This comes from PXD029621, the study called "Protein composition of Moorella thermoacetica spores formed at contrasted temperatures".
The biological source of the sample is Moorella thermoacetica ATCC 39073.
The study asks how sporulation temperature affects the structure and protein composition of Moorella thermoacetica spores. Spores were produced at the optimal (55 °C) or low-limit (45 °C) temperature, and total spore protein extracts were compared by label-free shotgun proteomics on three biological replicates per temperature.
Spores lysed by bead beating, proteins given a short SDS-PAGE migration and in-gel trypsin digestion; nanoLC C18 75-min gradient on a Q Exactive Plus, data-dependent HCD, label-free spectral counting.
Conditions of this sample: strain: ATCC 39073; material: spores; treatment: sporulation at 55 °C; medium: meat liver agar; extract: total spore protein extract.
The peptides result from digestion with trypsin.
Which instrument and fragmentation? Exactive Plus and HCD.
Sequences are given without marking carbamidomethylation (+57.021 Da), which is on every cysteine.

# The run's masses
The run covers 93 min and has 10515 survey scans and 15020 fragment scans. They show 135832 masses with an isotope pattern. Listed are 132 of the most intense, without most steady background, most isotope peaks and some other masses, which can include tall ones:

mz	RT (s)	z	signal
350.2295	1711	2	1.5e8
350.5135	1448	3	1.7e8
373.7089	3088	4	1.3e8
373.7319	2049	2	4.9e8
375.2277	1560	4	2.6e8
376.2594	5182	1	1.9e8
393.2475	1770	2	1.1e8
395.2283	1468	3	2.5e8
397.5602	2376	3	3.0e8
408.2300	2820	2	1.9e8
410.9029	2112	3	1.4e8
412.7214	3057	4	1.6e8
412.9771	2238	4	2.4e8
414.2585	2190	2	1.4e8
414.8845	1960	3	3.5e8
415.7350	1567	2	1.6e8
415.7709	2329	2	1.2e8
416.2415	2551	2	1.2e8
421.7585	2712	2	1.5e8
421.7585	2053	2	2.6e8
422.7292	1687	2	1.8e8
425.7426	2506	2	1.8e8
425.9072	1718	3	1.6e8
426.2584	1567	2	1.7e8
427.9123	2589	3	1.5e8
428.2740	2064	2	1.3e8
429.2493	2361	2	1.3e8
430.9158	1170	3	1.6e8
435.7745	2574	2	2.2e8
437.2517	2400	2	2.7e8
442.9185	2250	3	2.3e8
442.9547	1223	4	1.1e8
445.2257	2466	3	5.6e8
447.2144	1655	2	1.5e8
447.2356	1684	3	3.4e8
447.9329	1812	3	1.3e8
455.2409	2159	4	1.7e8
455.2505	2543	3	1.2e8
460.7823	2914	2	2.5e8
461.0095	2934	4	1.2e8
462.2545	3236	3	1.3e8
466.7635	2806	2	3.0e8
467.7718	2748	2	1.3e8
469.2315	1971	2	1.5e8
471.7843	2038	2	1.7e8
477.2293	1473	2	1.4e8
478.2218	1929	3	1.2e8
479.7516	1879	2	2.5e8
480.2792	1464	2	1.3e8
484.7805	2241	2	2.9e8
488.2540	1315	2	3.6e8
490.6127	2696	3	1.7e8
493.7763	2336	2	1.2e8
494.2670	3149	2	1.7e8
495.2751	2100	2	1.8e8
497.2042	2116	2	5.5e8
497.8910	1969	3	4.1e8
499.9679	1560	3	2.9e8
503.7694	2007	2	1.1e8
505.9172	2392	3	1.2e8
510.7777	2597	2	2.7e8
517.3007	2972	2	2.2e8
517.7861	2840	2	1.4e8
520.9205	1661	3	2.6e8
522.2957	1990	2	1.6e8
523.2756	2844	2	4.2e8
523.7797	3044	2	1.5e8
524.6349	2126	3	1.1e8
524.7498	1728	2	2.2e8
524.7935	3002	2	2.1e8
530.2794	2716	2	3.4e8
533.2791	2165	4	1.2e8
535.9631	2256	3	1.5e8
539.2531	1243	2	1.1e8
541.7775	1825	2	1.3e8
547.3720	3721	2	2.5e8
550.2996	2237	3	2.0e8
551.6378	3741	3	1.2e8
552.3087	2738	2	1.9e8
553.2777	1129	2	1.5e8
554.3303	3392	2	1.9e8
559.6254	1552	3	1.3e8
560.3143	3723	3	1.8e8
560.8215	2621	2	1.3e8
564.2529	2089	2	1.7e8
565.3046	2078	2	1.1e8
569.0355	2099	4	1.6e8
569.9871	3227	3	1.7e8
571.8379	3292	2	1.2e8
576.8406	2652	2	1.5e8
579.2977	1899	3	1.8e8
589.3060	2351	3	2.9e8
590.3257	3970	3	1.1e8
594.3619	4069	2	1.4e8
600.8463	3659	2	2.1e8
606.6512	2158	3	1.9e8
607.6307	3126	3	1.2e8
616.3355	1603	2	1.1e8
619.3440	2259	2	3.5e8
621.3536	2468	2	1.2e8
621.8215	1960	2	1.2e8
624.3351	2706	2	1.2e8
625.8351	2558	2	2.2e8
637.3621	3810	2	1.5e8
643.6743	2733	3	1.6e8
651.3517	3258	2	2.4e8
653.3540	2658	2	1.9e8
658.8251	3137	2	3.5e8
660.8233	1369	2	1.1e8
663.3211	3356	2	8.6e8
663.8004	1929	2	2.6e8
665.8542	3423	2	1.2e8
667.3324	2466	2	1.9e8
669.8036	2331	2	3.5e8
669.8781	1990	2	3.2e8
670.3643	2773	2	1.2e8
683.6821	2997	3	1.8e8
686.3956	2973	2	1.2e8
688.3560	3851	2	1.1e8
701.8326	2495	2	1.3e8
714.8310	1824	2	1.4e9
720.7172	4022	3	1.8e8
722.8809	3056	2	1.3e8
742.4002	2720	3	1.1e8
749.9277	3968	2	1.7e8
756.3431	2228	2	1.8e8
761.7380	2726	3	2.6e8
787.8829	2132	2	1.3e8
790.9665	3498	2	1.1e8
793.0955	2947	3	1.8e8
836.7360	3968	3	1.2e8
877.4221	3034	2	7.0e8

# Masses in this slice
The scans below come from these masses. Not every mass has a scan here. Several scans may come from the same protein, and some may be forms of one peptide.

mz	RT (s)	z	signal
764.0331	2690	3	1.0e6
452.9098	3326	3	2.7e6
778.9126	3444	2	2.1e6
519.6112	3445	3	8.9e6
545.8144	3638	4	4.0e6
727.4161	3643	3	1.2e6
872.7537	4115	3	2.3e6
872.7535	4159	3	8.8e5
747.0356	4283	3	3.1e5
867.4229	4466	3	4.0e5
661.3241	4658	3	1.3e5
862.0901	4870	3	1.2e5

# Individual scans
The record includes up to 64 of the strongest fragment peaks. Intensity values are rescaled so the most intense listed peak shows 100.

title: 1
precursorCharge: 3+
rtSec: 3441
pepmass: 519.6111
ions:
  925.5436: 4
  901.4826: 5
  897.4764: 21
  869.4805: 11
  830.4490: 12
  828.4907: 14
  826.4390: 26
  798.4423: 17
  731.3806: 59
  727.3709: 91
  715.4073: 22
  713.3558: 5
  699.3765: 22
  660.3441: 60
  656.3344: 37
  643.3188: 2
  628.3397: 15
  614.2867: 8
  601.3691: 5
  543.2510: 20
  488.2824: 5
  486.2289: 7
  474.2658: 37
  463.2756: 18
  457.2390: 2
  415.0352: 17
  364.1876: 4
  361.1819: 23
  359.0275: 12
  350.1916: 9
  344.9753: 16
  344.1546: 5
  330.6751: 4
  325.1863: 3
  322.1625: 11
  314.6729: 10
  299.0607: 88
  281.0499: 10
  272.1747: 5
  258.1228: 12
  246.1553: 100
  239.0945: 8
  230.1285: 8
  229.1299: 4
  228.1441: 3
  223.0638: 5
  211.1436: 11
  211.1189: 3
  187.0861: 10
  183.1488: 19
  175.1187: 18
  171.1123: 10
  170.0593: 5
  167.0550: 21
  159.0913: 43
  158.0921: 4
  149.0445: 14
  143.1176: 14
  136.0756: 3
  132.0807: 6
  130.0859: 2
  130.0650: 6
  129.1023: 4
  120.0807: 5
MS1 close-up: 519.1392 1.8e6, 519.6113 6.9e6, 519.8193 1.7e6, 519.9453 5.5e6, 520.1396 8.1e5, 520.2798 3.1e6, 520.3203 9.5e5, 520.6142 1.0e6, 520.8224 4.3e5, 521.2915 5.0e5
First choice: AREEGIAVAWLDAR
Confidence: 0.99
Fragment assignments: 143.1176 [int. GI-CO], 158.0921 [y1-NH3], 159.0913 [Imm-W], 171.1123 [int. GI], 175.1187 [y1], 211.1189 [b2-NH3], 228.1441 [b2], 229.1299 [y2-NH3], 230.1285 [int. AW-CO], 246.1553 [y2], 258.1228 [int. AW], 322.1625 [y5-NH3++], 330.6751 [y5++], 344.1546 [y3-NH3], 361.1819 [y3], 364.1876 [b7++], 457.2390 [y4-NH3], 474.2658 [y4], 486.2289 [b4], 543.2510 [b5], 628.3397 [a6], 643.3188 [y5-NH3], 656.3344 [b6], 660.3441 [y5], 699.3765 [a7], 727.3709 [b7], 731.3806 [y6], 798.4423 [a8], 826.4390 [b8], 830.4490 [y7], 869.4805 [a9], 897.4764 [b9], 901.4826 [y8]
Likely interfering peptide: LPINLEAIR (2+), giving 211.1436 [b2], 488.2824 [y4], 601.3691 [y5], 715.4073 [y6], 828.4907 [y7], 925.5436 [y8]

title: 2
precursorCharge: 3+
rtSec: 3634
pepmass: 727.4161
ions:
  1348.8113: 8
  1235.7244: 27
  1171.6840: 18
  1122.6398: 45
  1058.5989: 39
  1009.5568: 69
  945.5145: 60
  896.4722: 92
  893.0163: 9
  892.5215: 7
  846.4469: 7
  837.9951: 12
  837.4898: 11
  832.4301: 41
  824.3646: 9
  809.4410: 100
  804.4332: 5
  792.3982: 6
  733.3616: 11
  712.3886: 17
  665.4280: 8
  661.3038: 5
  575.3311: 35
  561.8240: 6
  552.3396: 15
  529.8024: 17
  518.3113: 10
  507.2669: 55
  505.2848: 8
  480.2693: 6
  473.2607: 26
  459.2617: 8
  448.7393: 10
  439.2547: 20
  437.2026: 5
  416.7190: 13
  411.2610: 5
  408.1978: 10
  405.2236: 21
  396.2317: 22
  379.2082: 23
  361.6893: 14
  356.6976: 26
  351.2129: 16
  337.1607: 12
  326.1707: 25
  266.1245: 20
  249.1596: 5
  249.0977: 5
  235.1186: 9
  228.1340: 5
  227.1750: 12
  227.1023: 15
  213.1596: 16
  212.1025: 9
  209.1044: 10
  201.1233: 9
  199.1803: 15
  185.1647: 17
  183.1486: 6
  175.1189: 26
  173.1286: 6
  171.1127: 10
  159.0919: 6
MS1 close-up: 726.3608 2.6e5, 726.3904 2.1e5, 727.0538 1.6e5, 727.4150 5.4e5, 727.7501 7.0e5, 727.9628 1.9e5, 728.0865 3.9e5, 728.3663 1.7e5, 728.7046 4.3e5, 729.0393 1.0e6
First choice: VAAHQPEVIIIISPHGPVFR
Confidence: 0.99
Fragment assignments: 171.1127 [b2], 173.1286 [int. IS-CO], 175.1189 [y1], 185.1647 [int. VI-CO], 199.1803 [int. II-CO], 201.1233 [int. IS], 209.1044 [int. AH], 213.1596 [int. VI], 227.1023 [int. PE], 227.1750 [int. II], 235.1186 [int. PH], 266.1245 [int. HQ], 326.1707 [int. PEV], 337.1607 [int. AHQ], 351.2129 [a4], 356.6976 [y6++], 379.2082 [b4], 405.2236 [y7++], 408.1978 [int. AAHQ], 411.2610 [int. IISP], 416.7190 [b8++], 439.2547 [int. PEVI], 448.7393 [y8++], 473.2607 [b9++], 505.2848 [y9++], 507.2669 [b5], 518.3113 [y4], 529.8024 [b10++], 552.3396 [int. PEVII], 561.8240 [y10++], 575.3311 [y5], 712.3886 [y6], 733.3616 [b7], 804.4332 [a8], 809.4410 [y7], 832.4301 [b8], 837.4898 [y15++], 837.9951 [y15++ iso1], 892.5215 [y16-H2O++], 893.0163 [y16-H2O++ iso1], 896.4722 [y8], 945.5145 [b9], 1009.5568 [y9], 1058.5989 [b10], 1122.6398 [y10], 1171.6840 [b11], 1235.7244 [y11], 1348.8113 [y12]

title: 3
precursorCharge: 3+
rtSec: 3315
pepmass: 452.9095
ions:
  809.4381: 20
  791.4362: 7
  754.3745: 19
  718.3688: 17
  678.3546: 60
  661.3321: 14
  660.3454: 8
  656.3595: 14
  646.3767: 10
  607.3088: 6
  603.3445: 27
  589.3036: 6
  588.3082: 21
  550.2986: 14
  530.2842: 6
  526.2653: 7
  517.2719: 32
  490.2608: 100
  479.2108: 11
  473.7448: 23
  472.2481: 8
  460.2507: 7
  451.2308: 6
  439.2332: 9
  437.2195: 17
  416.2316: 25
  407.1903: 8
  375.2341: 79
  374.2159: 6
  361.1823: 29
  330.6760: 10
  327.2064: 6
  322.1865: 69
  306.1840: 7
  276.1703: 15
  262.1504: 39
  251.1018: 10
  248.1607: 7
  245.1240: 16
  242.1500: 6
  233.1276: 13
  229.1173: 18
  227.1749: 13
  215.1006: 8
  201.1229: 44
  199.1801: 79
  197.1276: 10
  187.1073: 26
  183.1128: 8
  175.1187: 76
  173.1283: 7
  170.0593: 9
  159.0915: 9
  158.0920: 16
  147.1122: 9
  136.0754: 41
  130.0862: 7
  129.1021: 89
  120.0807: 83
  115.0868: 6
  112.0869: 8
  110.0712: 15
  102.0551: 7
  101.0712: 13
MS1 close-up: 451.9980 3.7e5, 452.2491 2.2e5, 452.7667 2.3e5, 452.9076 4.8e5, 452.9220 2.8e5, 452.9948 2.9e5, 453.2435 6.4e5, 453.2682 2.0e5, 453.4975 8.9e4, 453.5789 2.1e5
First choice: FKYSLDLDLSR
Confidence: 0.99
Fragment assignments: 112.0869 [Imm-R-NH3], 120.0807 [Imm-F], 136.0754 [Imm-Y], 158.0920 [y1-NH3], 173.1283 [int. SL-CO], 175.1187 [y1], 183.1128 [int. SL-H2O], 201.1229 [int. SL], 229.1173 [int. LD], 245.1240 [y2-NH3], 251.1018 [int. YS], 262.1504 [y2], 276.1703 [b2], 375.2341 [y3], 416.2316 [y7++], 439.2332 [b3], 451.2308 [y8-NH3++], 472.2481 [y4-H2O], 479.2108 [int. YSLD], 490.2608 [y4], 526.2653 [b4], 603.3445 [y5], 718.3688 [y6], 754.3745 [b6]

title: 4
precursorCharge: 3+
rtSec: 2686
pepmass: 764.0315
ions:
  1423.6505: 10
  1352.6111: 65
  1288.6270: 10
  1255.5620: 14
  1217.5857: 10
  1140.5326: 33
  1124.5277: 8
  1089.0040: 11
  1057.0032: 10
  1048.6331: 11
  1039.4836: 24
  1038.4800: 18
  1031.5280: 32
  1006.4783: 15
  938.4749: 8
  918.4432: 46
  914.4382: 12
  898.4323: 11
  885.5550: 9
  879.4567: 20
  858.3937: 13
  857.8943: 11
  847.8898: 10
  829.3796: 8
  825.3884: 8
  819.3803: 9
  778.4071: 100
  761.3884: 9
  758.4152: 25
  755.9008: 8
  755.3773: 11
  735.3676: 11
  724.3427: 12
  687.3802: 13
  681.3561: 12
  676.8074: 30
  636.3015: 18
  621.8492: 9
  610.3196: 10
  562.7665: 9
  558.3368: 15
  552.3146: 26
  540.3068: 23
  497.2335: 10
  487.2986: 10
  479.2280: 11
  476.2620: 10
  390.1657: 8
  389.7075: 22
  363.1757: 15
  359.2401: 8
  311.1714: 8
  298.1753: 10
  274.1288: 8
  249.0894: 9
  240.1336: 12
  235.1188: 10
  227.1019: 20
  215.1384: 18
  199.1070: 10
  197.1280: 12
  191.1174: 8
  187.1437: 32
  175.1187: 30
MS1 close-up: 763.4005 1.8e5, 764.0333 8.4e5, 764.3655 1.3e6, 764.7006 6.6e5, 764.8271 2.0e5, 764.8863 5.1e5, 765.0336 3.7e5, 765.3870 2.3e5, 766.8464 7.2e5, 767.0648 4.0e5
First choice: LDSFFFRNM[+15.9949]AFAKDFFDR
Confidence: 0.60
Fragment assignments: 175.1187 [y1], 898.4323 [y7], 914.4382 [y14++], 918.4432 [b15-H2O++], 1057.0032 [y17-CH4SO++], 1089.0040 [y17++]

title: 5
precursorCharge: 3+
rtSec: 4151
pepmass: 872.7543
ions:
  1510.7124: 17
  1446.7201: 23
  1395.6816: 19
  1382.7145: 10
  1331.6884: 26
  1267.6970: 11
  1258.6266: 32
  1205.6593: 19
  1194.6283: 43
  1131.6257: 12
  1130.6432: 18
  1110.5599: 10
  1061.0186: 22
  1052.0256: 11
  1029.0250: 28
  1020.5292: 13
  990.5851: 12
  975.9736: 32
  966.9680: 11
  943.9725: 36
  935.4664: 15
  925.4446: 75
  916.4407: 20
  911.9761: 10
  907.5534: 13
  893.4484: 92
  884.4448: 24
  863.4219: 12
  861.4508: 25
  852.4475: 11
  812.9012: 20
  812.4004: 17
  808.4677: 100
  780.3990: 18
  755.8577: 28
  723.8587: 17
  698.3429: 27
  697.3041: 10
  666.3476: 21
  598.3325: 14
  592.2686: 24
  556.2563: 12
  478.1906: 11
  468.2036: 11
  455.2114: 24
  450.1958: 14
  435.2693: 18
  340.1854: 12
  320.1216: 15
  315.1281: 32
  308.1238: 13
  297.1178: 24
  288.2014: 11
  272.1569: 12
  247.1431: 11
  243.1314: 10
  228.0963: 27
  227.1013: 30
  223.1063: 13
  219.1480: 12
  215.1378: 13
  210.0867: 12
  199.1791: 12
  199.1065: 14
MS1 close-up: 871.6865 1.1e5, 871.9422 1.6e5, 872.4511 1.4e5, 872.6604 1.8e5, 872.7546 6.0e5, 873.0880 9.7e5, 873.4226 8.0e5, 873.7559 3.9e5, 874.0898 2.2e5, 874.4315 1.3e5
First choice: ASSSYGLTPELDHGM[+15.9949]M[+15.9949]VPLYFLR
Confidence: 0.99
Fragment assignments: 228.0963 [b3-H2O], 272.1569 [int. GLT], 288.2014 [y2], 308.1238 [int. SYG], 315.1281 [b4-H2O], 340.1854 [int. PEL], 435.2693 [y3], 455.2114 [int. PELD], 478.1906 [b5-H2O], 592.2686 [int. PELDH], 598.3325 [y4], 666.3476 [y11-CH4SO++], 698.3429 [y11++], 723.8587 [y12-CH4SO++], 755.8577 [y12++], 780.3990 [y13-CH4SO++], 808.4677 [y6], 812.4004 [y13++], 812.9012 [y13++ iso1], 893.4484 [y15-CH4SO++], 916.4407 [y15-H2O++], 925.4446 [y15++], 943.9725 [y16-CH4SO++], 966.9680 [y16-H2O++], 975.9736 [y16++], 1029.0250 [y18-CH4SO++], 1052.0256 [y18-H2O++], 1061.0186 [y18++], 1194.6283 [y10-CH4SO], 1258.6266 [y10], 1331.6884 [y11-CH4SO], 1395.6816 [y11], 1446.7201 [y12-CH4SO], 1510.7124 [y12]

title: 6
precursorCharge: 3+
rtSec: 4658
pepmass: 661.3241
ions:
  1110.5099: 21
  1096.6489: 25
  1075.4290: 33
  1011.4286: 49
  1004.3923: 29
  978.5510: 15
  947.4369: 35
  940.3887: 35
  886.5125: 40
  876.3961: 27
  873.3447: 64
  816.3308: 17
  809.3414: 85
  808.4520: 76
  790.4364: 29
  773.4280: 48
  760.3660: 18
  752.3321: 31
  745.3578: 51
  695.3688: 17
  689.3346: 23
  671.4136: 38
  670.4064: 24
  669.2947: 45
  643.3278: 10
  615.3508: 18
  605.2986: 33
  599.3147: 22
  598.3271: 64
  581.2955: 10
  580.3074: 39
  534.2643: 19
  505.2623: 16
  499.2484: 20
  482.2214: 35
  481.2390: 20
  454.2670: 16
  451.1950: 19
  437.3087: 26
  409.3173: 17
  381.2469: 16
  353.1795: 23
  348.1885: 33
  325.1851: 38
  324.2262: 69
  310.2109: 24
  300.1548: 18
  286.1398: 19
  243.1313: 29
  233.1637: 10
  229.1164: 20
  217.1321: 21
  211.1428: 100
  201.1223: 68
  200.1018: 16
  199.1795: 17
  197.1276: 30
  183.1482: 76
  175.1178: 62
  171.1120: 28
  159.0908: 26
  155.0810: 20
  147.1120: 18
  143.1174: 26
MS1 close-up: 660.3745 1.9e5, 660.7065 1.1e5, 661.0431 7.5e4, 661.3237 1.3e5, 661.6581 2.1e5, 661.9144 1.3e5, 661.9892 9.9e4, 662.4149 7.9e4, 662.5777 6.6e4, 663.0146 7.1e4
First choice: QAGLEVPLVAMGM[+15.9949]AFM[+15.9949]ER
Confidence: 0.99
Fragment assignments: 175.1178 [y1], 200.1018 [b2], 300.1548 [int. GLE], 310.2109 [int. VPL], 353.1795 [b4-NH3], 381.2469 [int. PLVA], 451.1950 [y3], 481.2390 [b5-H2O], 482.2214 [b5-NH3], 499.2484 [b5], 534.2643 [y4-CH4SO], 580.3074 [b6-H2O], 581.2955 [b6-NH3], 605.2986 [y5-CH4SO], 669.2947 [y5], 695.3688 [b7], 752.3321 [y6-CH4SO], 790.4364 [b8-H2O], 808.4520 [b8], 816.3308 [y6], 873.3447 [y7], 978.5510 [b10], 1004.3923 [y8], 1011.4286 [y9-CH4SO], 1075.4290 [y9]

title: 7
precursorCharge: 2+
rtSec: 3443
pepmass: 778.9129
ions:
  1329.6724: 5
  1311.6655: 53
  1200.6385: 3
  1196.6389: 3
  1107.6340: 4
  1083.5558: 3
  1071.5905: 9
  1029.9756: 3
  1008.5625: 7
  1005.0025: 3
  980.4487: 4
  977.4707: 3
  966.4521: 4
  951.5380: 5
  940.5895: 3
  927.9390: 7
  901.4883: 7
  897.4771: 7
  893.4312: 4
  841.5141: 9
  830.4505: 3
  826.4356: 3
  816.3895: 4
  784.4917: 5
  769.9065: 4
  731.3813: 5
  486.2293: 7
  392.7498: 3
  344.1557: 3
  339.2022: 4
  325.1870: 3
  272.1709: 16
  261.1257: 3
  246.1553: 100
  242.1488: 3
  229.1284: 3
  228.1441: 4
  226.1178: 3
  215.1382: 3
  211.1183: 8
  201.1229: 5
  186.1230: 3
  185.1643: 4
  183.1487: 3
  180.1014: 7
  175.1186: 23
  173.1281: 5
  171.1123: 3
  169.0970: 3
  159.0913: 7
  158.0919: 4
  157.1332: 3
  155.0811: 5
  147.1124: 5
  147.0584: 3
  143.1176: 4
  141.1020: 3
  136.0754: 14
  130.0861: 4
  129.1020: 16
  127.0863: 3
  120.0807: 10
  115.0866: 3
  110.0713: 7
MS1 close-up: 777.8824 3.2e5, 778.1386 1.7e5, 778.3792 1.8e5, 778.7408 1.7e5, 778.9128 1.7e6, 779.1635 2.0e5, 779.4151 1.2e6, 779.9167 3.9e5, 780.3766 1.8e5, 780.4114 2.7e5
The same neutral mass as scan 1, in a different charge state and at about the same time. Shared peaks include that scan's b4, b8, b9, y1, y2, y6, y7 and y8.
First choice: AREEGIAVAWLDAR
Confidence: 0.99
Fragment assignments: 143.1176 [int. GI-CO], 158.0919 [y1-NH3], 159.0913 [Imm-W], 171.1123 [int. GI], 175.1186 [y1], 211.1183 [b2-NH3], 228.1441 [b2], 229.1284 [y2-NH3], 242.1488 [int. GIA], 246.1553 [y2], 344.1557 [y3-NH3], 486.2293 [b4], 731.3813 [y6], 769.9065 [precursor-H2O++], 826.4356 [b8], 830.4505 [y7], 897.4771 [b9], 901.4883 [y8], 1071.5905 [y10], 1083.5558 [b10], 1196.6389 [b11], 1200.6385 [y11], 1311.6655 [b12], 1329.6724 [y12]

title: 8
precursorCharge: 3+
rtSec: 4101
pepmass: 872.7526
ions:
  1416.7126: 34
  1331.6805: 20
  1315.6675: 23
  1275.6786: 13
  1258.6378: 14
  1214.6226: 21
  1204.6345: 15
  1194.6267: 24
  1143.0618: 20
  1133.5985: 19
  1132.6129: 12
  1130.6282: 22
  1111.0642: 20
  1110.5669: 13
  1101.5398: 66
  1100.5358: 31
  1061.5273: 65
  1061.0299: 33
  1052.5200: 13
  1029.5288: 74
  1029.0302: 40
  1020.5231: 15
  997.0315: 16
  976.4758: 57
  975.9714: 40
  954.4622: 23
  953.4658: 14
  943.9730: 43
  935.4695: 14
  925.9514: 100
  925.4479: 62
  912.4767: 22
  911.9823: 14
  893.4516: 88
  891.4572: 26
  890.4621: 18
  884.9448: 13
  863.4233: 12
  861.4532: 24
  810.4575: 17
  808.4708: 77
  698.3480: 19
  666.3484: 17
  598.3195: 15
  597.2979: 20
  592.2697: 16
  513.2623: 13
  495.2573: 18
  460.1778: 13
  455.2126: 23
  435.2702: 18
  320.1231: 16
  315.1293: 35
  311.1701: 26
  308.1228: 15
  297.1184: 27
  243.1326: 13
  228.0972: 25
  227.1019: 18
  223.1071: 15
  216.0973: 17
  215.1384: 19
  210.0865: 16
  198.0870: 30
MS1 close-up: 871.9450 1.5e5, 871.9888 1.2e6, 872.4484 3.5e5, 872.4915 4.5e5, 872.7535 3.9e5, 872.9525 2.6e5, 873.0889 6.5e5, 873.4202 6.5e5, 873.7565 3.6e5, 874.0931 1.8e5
Same precursor as scan 5. Shared peaks include that scan's y3, y6, y10, y11++, y15++, y16++ and y18++.
First choice: ASSSYGLTPELDHGM[+15.9949]M[+15.9949]VPLYFLR
Confidence: 0.90
Fragment assignments: 228.0972 [b3-H2O], 315.1293 [b4-H2O], 435.2702 [y3], 666.3484 [y11-CH4SO++], 698.3480 [y11++], 808.4708 [y6], 893.4516 [y15-CH4SO++], 925.4479 [y15++], 925.9514 [y15++ iso1], 943.9730 [y16-CH4SO++], 975.9714 [y16++], 976.4758 [y16++ iso1], 1029.0302 [y18-CH4SO++], 1029.5288 [y18-CH4SO++ iso1], 1052.5200 [y18-NH3++], 1061.0299 [y18++], 1061.5273 [y18++ iso1], 1194.6267 [y10-CH4SO], 1258.6378 [y10]

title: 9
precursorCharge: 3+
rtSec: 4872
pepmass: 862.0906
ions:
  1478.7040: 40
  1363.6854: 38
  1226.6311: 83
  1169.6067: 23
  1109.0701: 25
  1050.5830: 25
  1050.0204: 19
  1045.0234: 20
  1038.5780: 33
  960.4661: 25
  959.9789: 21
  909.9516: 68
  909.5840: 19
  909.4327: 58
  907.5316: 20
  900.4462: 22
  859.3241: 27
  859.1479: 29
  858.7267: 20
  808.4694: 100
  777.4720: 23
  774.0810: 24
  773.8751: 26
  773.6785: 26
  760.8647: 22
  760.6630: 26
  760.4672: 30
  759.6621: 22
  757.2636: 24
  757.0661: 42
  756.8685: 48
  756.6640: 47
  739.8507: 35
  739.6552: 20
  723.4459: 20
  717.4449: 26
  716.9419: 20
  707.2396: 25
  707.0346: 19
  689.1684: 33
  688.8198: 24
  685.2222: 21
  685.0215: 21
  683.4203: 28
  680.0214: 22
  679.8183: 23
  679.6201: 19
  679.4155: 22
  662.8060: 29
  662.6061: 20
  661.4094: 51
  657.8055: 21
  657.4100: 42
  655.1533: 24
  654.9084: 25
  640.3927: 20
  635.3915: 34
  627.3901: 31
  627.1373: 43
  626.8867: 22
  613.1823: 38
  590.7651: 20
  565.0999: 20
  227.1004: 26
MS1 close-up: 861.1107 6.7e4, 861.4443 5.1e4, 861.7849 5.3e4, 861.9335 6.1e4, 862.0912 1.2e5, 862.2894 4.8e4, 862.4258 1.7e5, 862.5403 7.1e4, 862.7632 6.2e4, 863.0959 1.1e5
Relative to scan 8, the neutral mass is about 31.99 Da lighter. The peaks in common include scan 8's y6. Shifted by that mass, divided by the ion's charge: scan 8's y10 to 1226.6311, y16++ to 959.9789, y18++ to 1045.0234.
First choice: ASSSYGLTPELDHGMMVPLYFLR
Confidence: 0.90
Fragment assignments: 679.8183 [b13++], 739.8507 [y12++], 808.4694 [y6], 900.4462 [y15-H2O++], 907.5316 [y7], 909.4327 [y15++], 959.9789 [y16++], 1038.5780 [y8], 1045.0234 [y18++], 1169.6067 [y9], 1226.6311 [y10], 1363.6854 [y11], 1478.7040 [y12]

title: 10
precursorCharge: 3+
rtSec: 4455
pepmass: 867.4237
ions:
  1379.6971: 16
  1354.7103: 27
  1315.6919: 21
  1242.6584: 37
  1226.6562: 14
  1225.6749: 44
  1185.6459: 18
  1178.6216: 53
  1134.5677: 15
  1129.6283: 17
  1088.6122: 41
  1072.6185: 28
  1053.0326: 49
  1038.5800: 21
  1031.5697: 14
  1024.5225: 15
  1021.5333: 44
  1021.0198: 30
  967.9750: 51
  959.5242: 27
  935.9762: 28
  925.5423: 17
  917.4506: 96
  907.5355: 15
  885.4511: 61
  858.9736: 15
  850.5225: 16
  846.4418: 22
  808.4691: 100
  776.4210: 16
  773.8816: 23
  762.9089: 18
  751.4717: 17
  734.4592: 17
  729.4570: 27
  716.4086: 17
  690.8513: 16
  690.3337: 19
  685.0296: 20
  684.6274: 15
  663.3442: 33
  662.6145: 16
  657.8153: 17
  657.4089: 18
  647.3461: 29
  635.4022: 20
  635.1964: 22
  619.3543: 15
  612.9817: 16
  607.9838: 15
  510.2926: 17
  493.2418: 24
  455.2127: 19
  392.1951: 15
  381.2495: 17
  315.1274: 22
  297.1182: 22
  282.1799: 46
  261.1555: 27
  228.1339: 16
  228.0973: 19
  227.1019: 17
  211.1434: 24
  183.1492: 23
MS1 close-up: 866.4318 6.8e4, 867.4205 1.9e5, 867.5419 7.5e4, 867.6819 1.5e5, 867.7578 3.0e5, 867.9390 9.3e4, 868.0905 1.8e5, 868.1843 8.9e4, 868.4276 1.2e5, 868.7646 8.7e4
Relative to scan 8, this peptide measures about 15.99 Da lighter. Recurring here: that scan's y6. Shifted by that mass, divided by the ion's charge: scan 8's y10 to 1242.6584, y15++ to 917.4506, y16++ to 967.9750, y18++ to 1053.0326.
First choice: ASSSYGLTPELDHGM[+15.9949]MVPLYFLR
Confidence: 0.85
Close rivals: ASSSYGLTPELDHGMM[+15.9949]VPLYFLR (prob. 0.05)
Fragment assignments (best match): 228.0973 [b3-H2O], 315.1274 [b4-H2O], 455.2127 [int. PELD], 808.4691 [y6], 885.4511 [y15-CH4SO++], 907.5355 [y7], 917.4506 [y15++], 935.9762 [y16-CH4SO++], 967.9750 [y16++], 1024.5225 [y17++], 1038.5800 [y8], 1053.0326 [y18++], 1134.5677 [y19++], 1242.6584 [y10], 1315.6919 [y11-CH4SO], 1379.6971 [y11]

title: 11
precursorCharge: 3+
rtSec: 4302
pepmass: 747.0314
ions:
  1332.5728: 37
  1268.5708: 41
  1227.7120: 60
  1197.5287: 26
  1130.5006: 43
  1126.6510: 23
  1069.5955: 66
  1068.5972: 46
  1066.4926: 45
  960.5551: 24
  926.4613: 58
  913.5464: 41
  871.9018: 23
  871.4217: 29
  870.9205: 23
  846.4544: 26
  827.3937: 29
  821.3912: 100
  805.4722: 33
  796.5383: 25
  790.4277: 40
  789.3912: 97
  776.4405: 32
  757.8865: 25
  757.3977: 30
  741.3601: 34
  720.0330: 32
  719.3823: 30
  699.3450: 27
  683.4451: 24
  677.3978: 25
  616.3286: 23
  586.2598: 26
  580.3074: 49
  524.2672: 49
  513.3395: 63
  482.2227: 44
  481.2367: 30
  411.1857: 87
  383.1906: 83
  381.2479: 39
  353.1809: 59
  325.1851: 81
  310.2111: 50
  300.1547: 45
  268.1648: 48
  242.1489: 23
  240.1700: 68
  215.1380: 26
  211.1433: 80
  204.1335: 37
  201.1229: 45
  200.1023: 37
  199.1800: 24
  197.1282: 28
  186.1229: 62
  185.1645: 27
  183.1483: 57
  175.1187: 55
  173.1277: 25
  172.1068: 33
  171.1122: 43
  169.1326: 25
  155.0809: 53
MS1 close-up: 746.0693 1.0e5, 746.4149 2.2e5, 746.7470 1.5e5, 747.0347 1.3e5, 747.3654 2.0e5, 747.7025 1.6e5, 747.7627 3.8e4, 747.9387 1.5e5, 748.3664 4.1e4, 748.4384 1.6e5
First choice: QAGLEVPLVAMGM[+15.9949]AFM[+15.9949]EREK
Confidence: 0.80
Fragment assignments: 172.1068 [a2], 200.1023 [b2], 242.1489 [int. AGL], 300.1547 [int. GLE], 310.2111 [int. VPL], 353.1809 [b4-NH3], 381.2479 [int. PLVA], 481.2367 [b5-H2O], 482.2227 [b5-NH3], 580.3074 [b6-H2O], 741.3601 [precursor-NH3+++], 789.3912 [y14-CH4SO++], 821.3912 [y14++], 870.9205 [y15++], 871.4217 [y15++ iso1], 960.5551 [b10-H2O], 1066.4926 [y9-CH4SO], 1130.5006 [y9], 1197.5287 [y10-CH4SO], 1268.5708 [y11-CH4SO], 1332.5728 [y11]

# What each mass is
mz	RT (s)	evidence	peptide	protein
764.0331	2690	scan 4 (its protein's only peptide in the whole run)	LDSFFFRNM[+15.9949]AFAKDFFDR (uncertain)	Type I restriction modification DNA specificity domain-containing protein (A0AAC9MU51), if the peptide is right (rests on one peptide)
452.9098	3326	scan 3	FKYSLDLDLSR	Extradiol ring-cleavage dioxygenase, class III enzyme, subunit B (Q2RG57)
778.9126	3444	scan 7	AREEGIAVAWLDAR	Extradiol ring-cleavage dioxygenase, class III enzyme, subunit B (Q2RG57)
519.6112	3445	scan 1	AREEGIAVAWLDAR	Extradiol ring-cleavage dioxygenase, class III enzyme, subunit B (Q2RG57)
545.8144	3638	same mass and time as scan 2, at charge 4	VAAHQPEVIIIISPHGPVFR	Extradiol ring-cleavage dioxygenase, class III enzyme, subunit B (Q2RG57)
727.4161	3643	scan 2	VAAHQPEVIIIISPHGPVFR	Extradiol ring-cleavage dioxygenase, class III enzyme, subunit B (Q2RG57)
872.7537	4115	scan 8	ASSSYGLTPELDHGM[+15.9949]M[+15.9949]VPLYFLR	Extradiol ring-cleavage dioxygenase, class III enzyme, subunit B (Q2RG57)
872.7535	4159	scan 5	ASSSYGLTPELDHGM[+15.9949]M[+15.9949]VPLYFLR	Extradiol ring-cleavage dioxygenase, class III enzyme, subunit B (Q2RG57)
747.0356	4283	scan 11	QAGLEVPLVAMGM[+15.9949]AFM[+15.9949]EREK (uncertain)	Extradiol ring-cleavage dioxygenase, class III enzyme, subunit B (Q2RG57), if the peptide is right
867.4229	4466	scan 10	ASSSYGLTPELDHGM[+15.9949]MVPLYFLR (site uncertain)	Extradiol ring-cleavage dioxygenase, class III enzyme, subunit B (Q2RG57)
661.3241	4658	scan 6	QAGLEVPLVAMGM[+15.9949]AFM[+15.9949]ER	Extradiol ring-cleavage dioxygenase, class III enzyme, subunit B (Q2RG57)
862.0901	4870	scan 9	ASSSYGLTPELDHGMMVPLYFLR	Extradiol ring-cleavage dioxygenase, class III enzyme, subunit B (Q2RG57)

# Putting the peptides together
- Scans 1, 2, 3, 5, 6, 7, 8, 9 and 10: 5 peptides of Extradiol ring-cleavage dioxygenase, class III enzyme, subunit B (Moth_2295, Q2RG57). These scans cover residues 42-61, 86-96 and 102-156 of its 459 residues. Scan 11 may belong here too.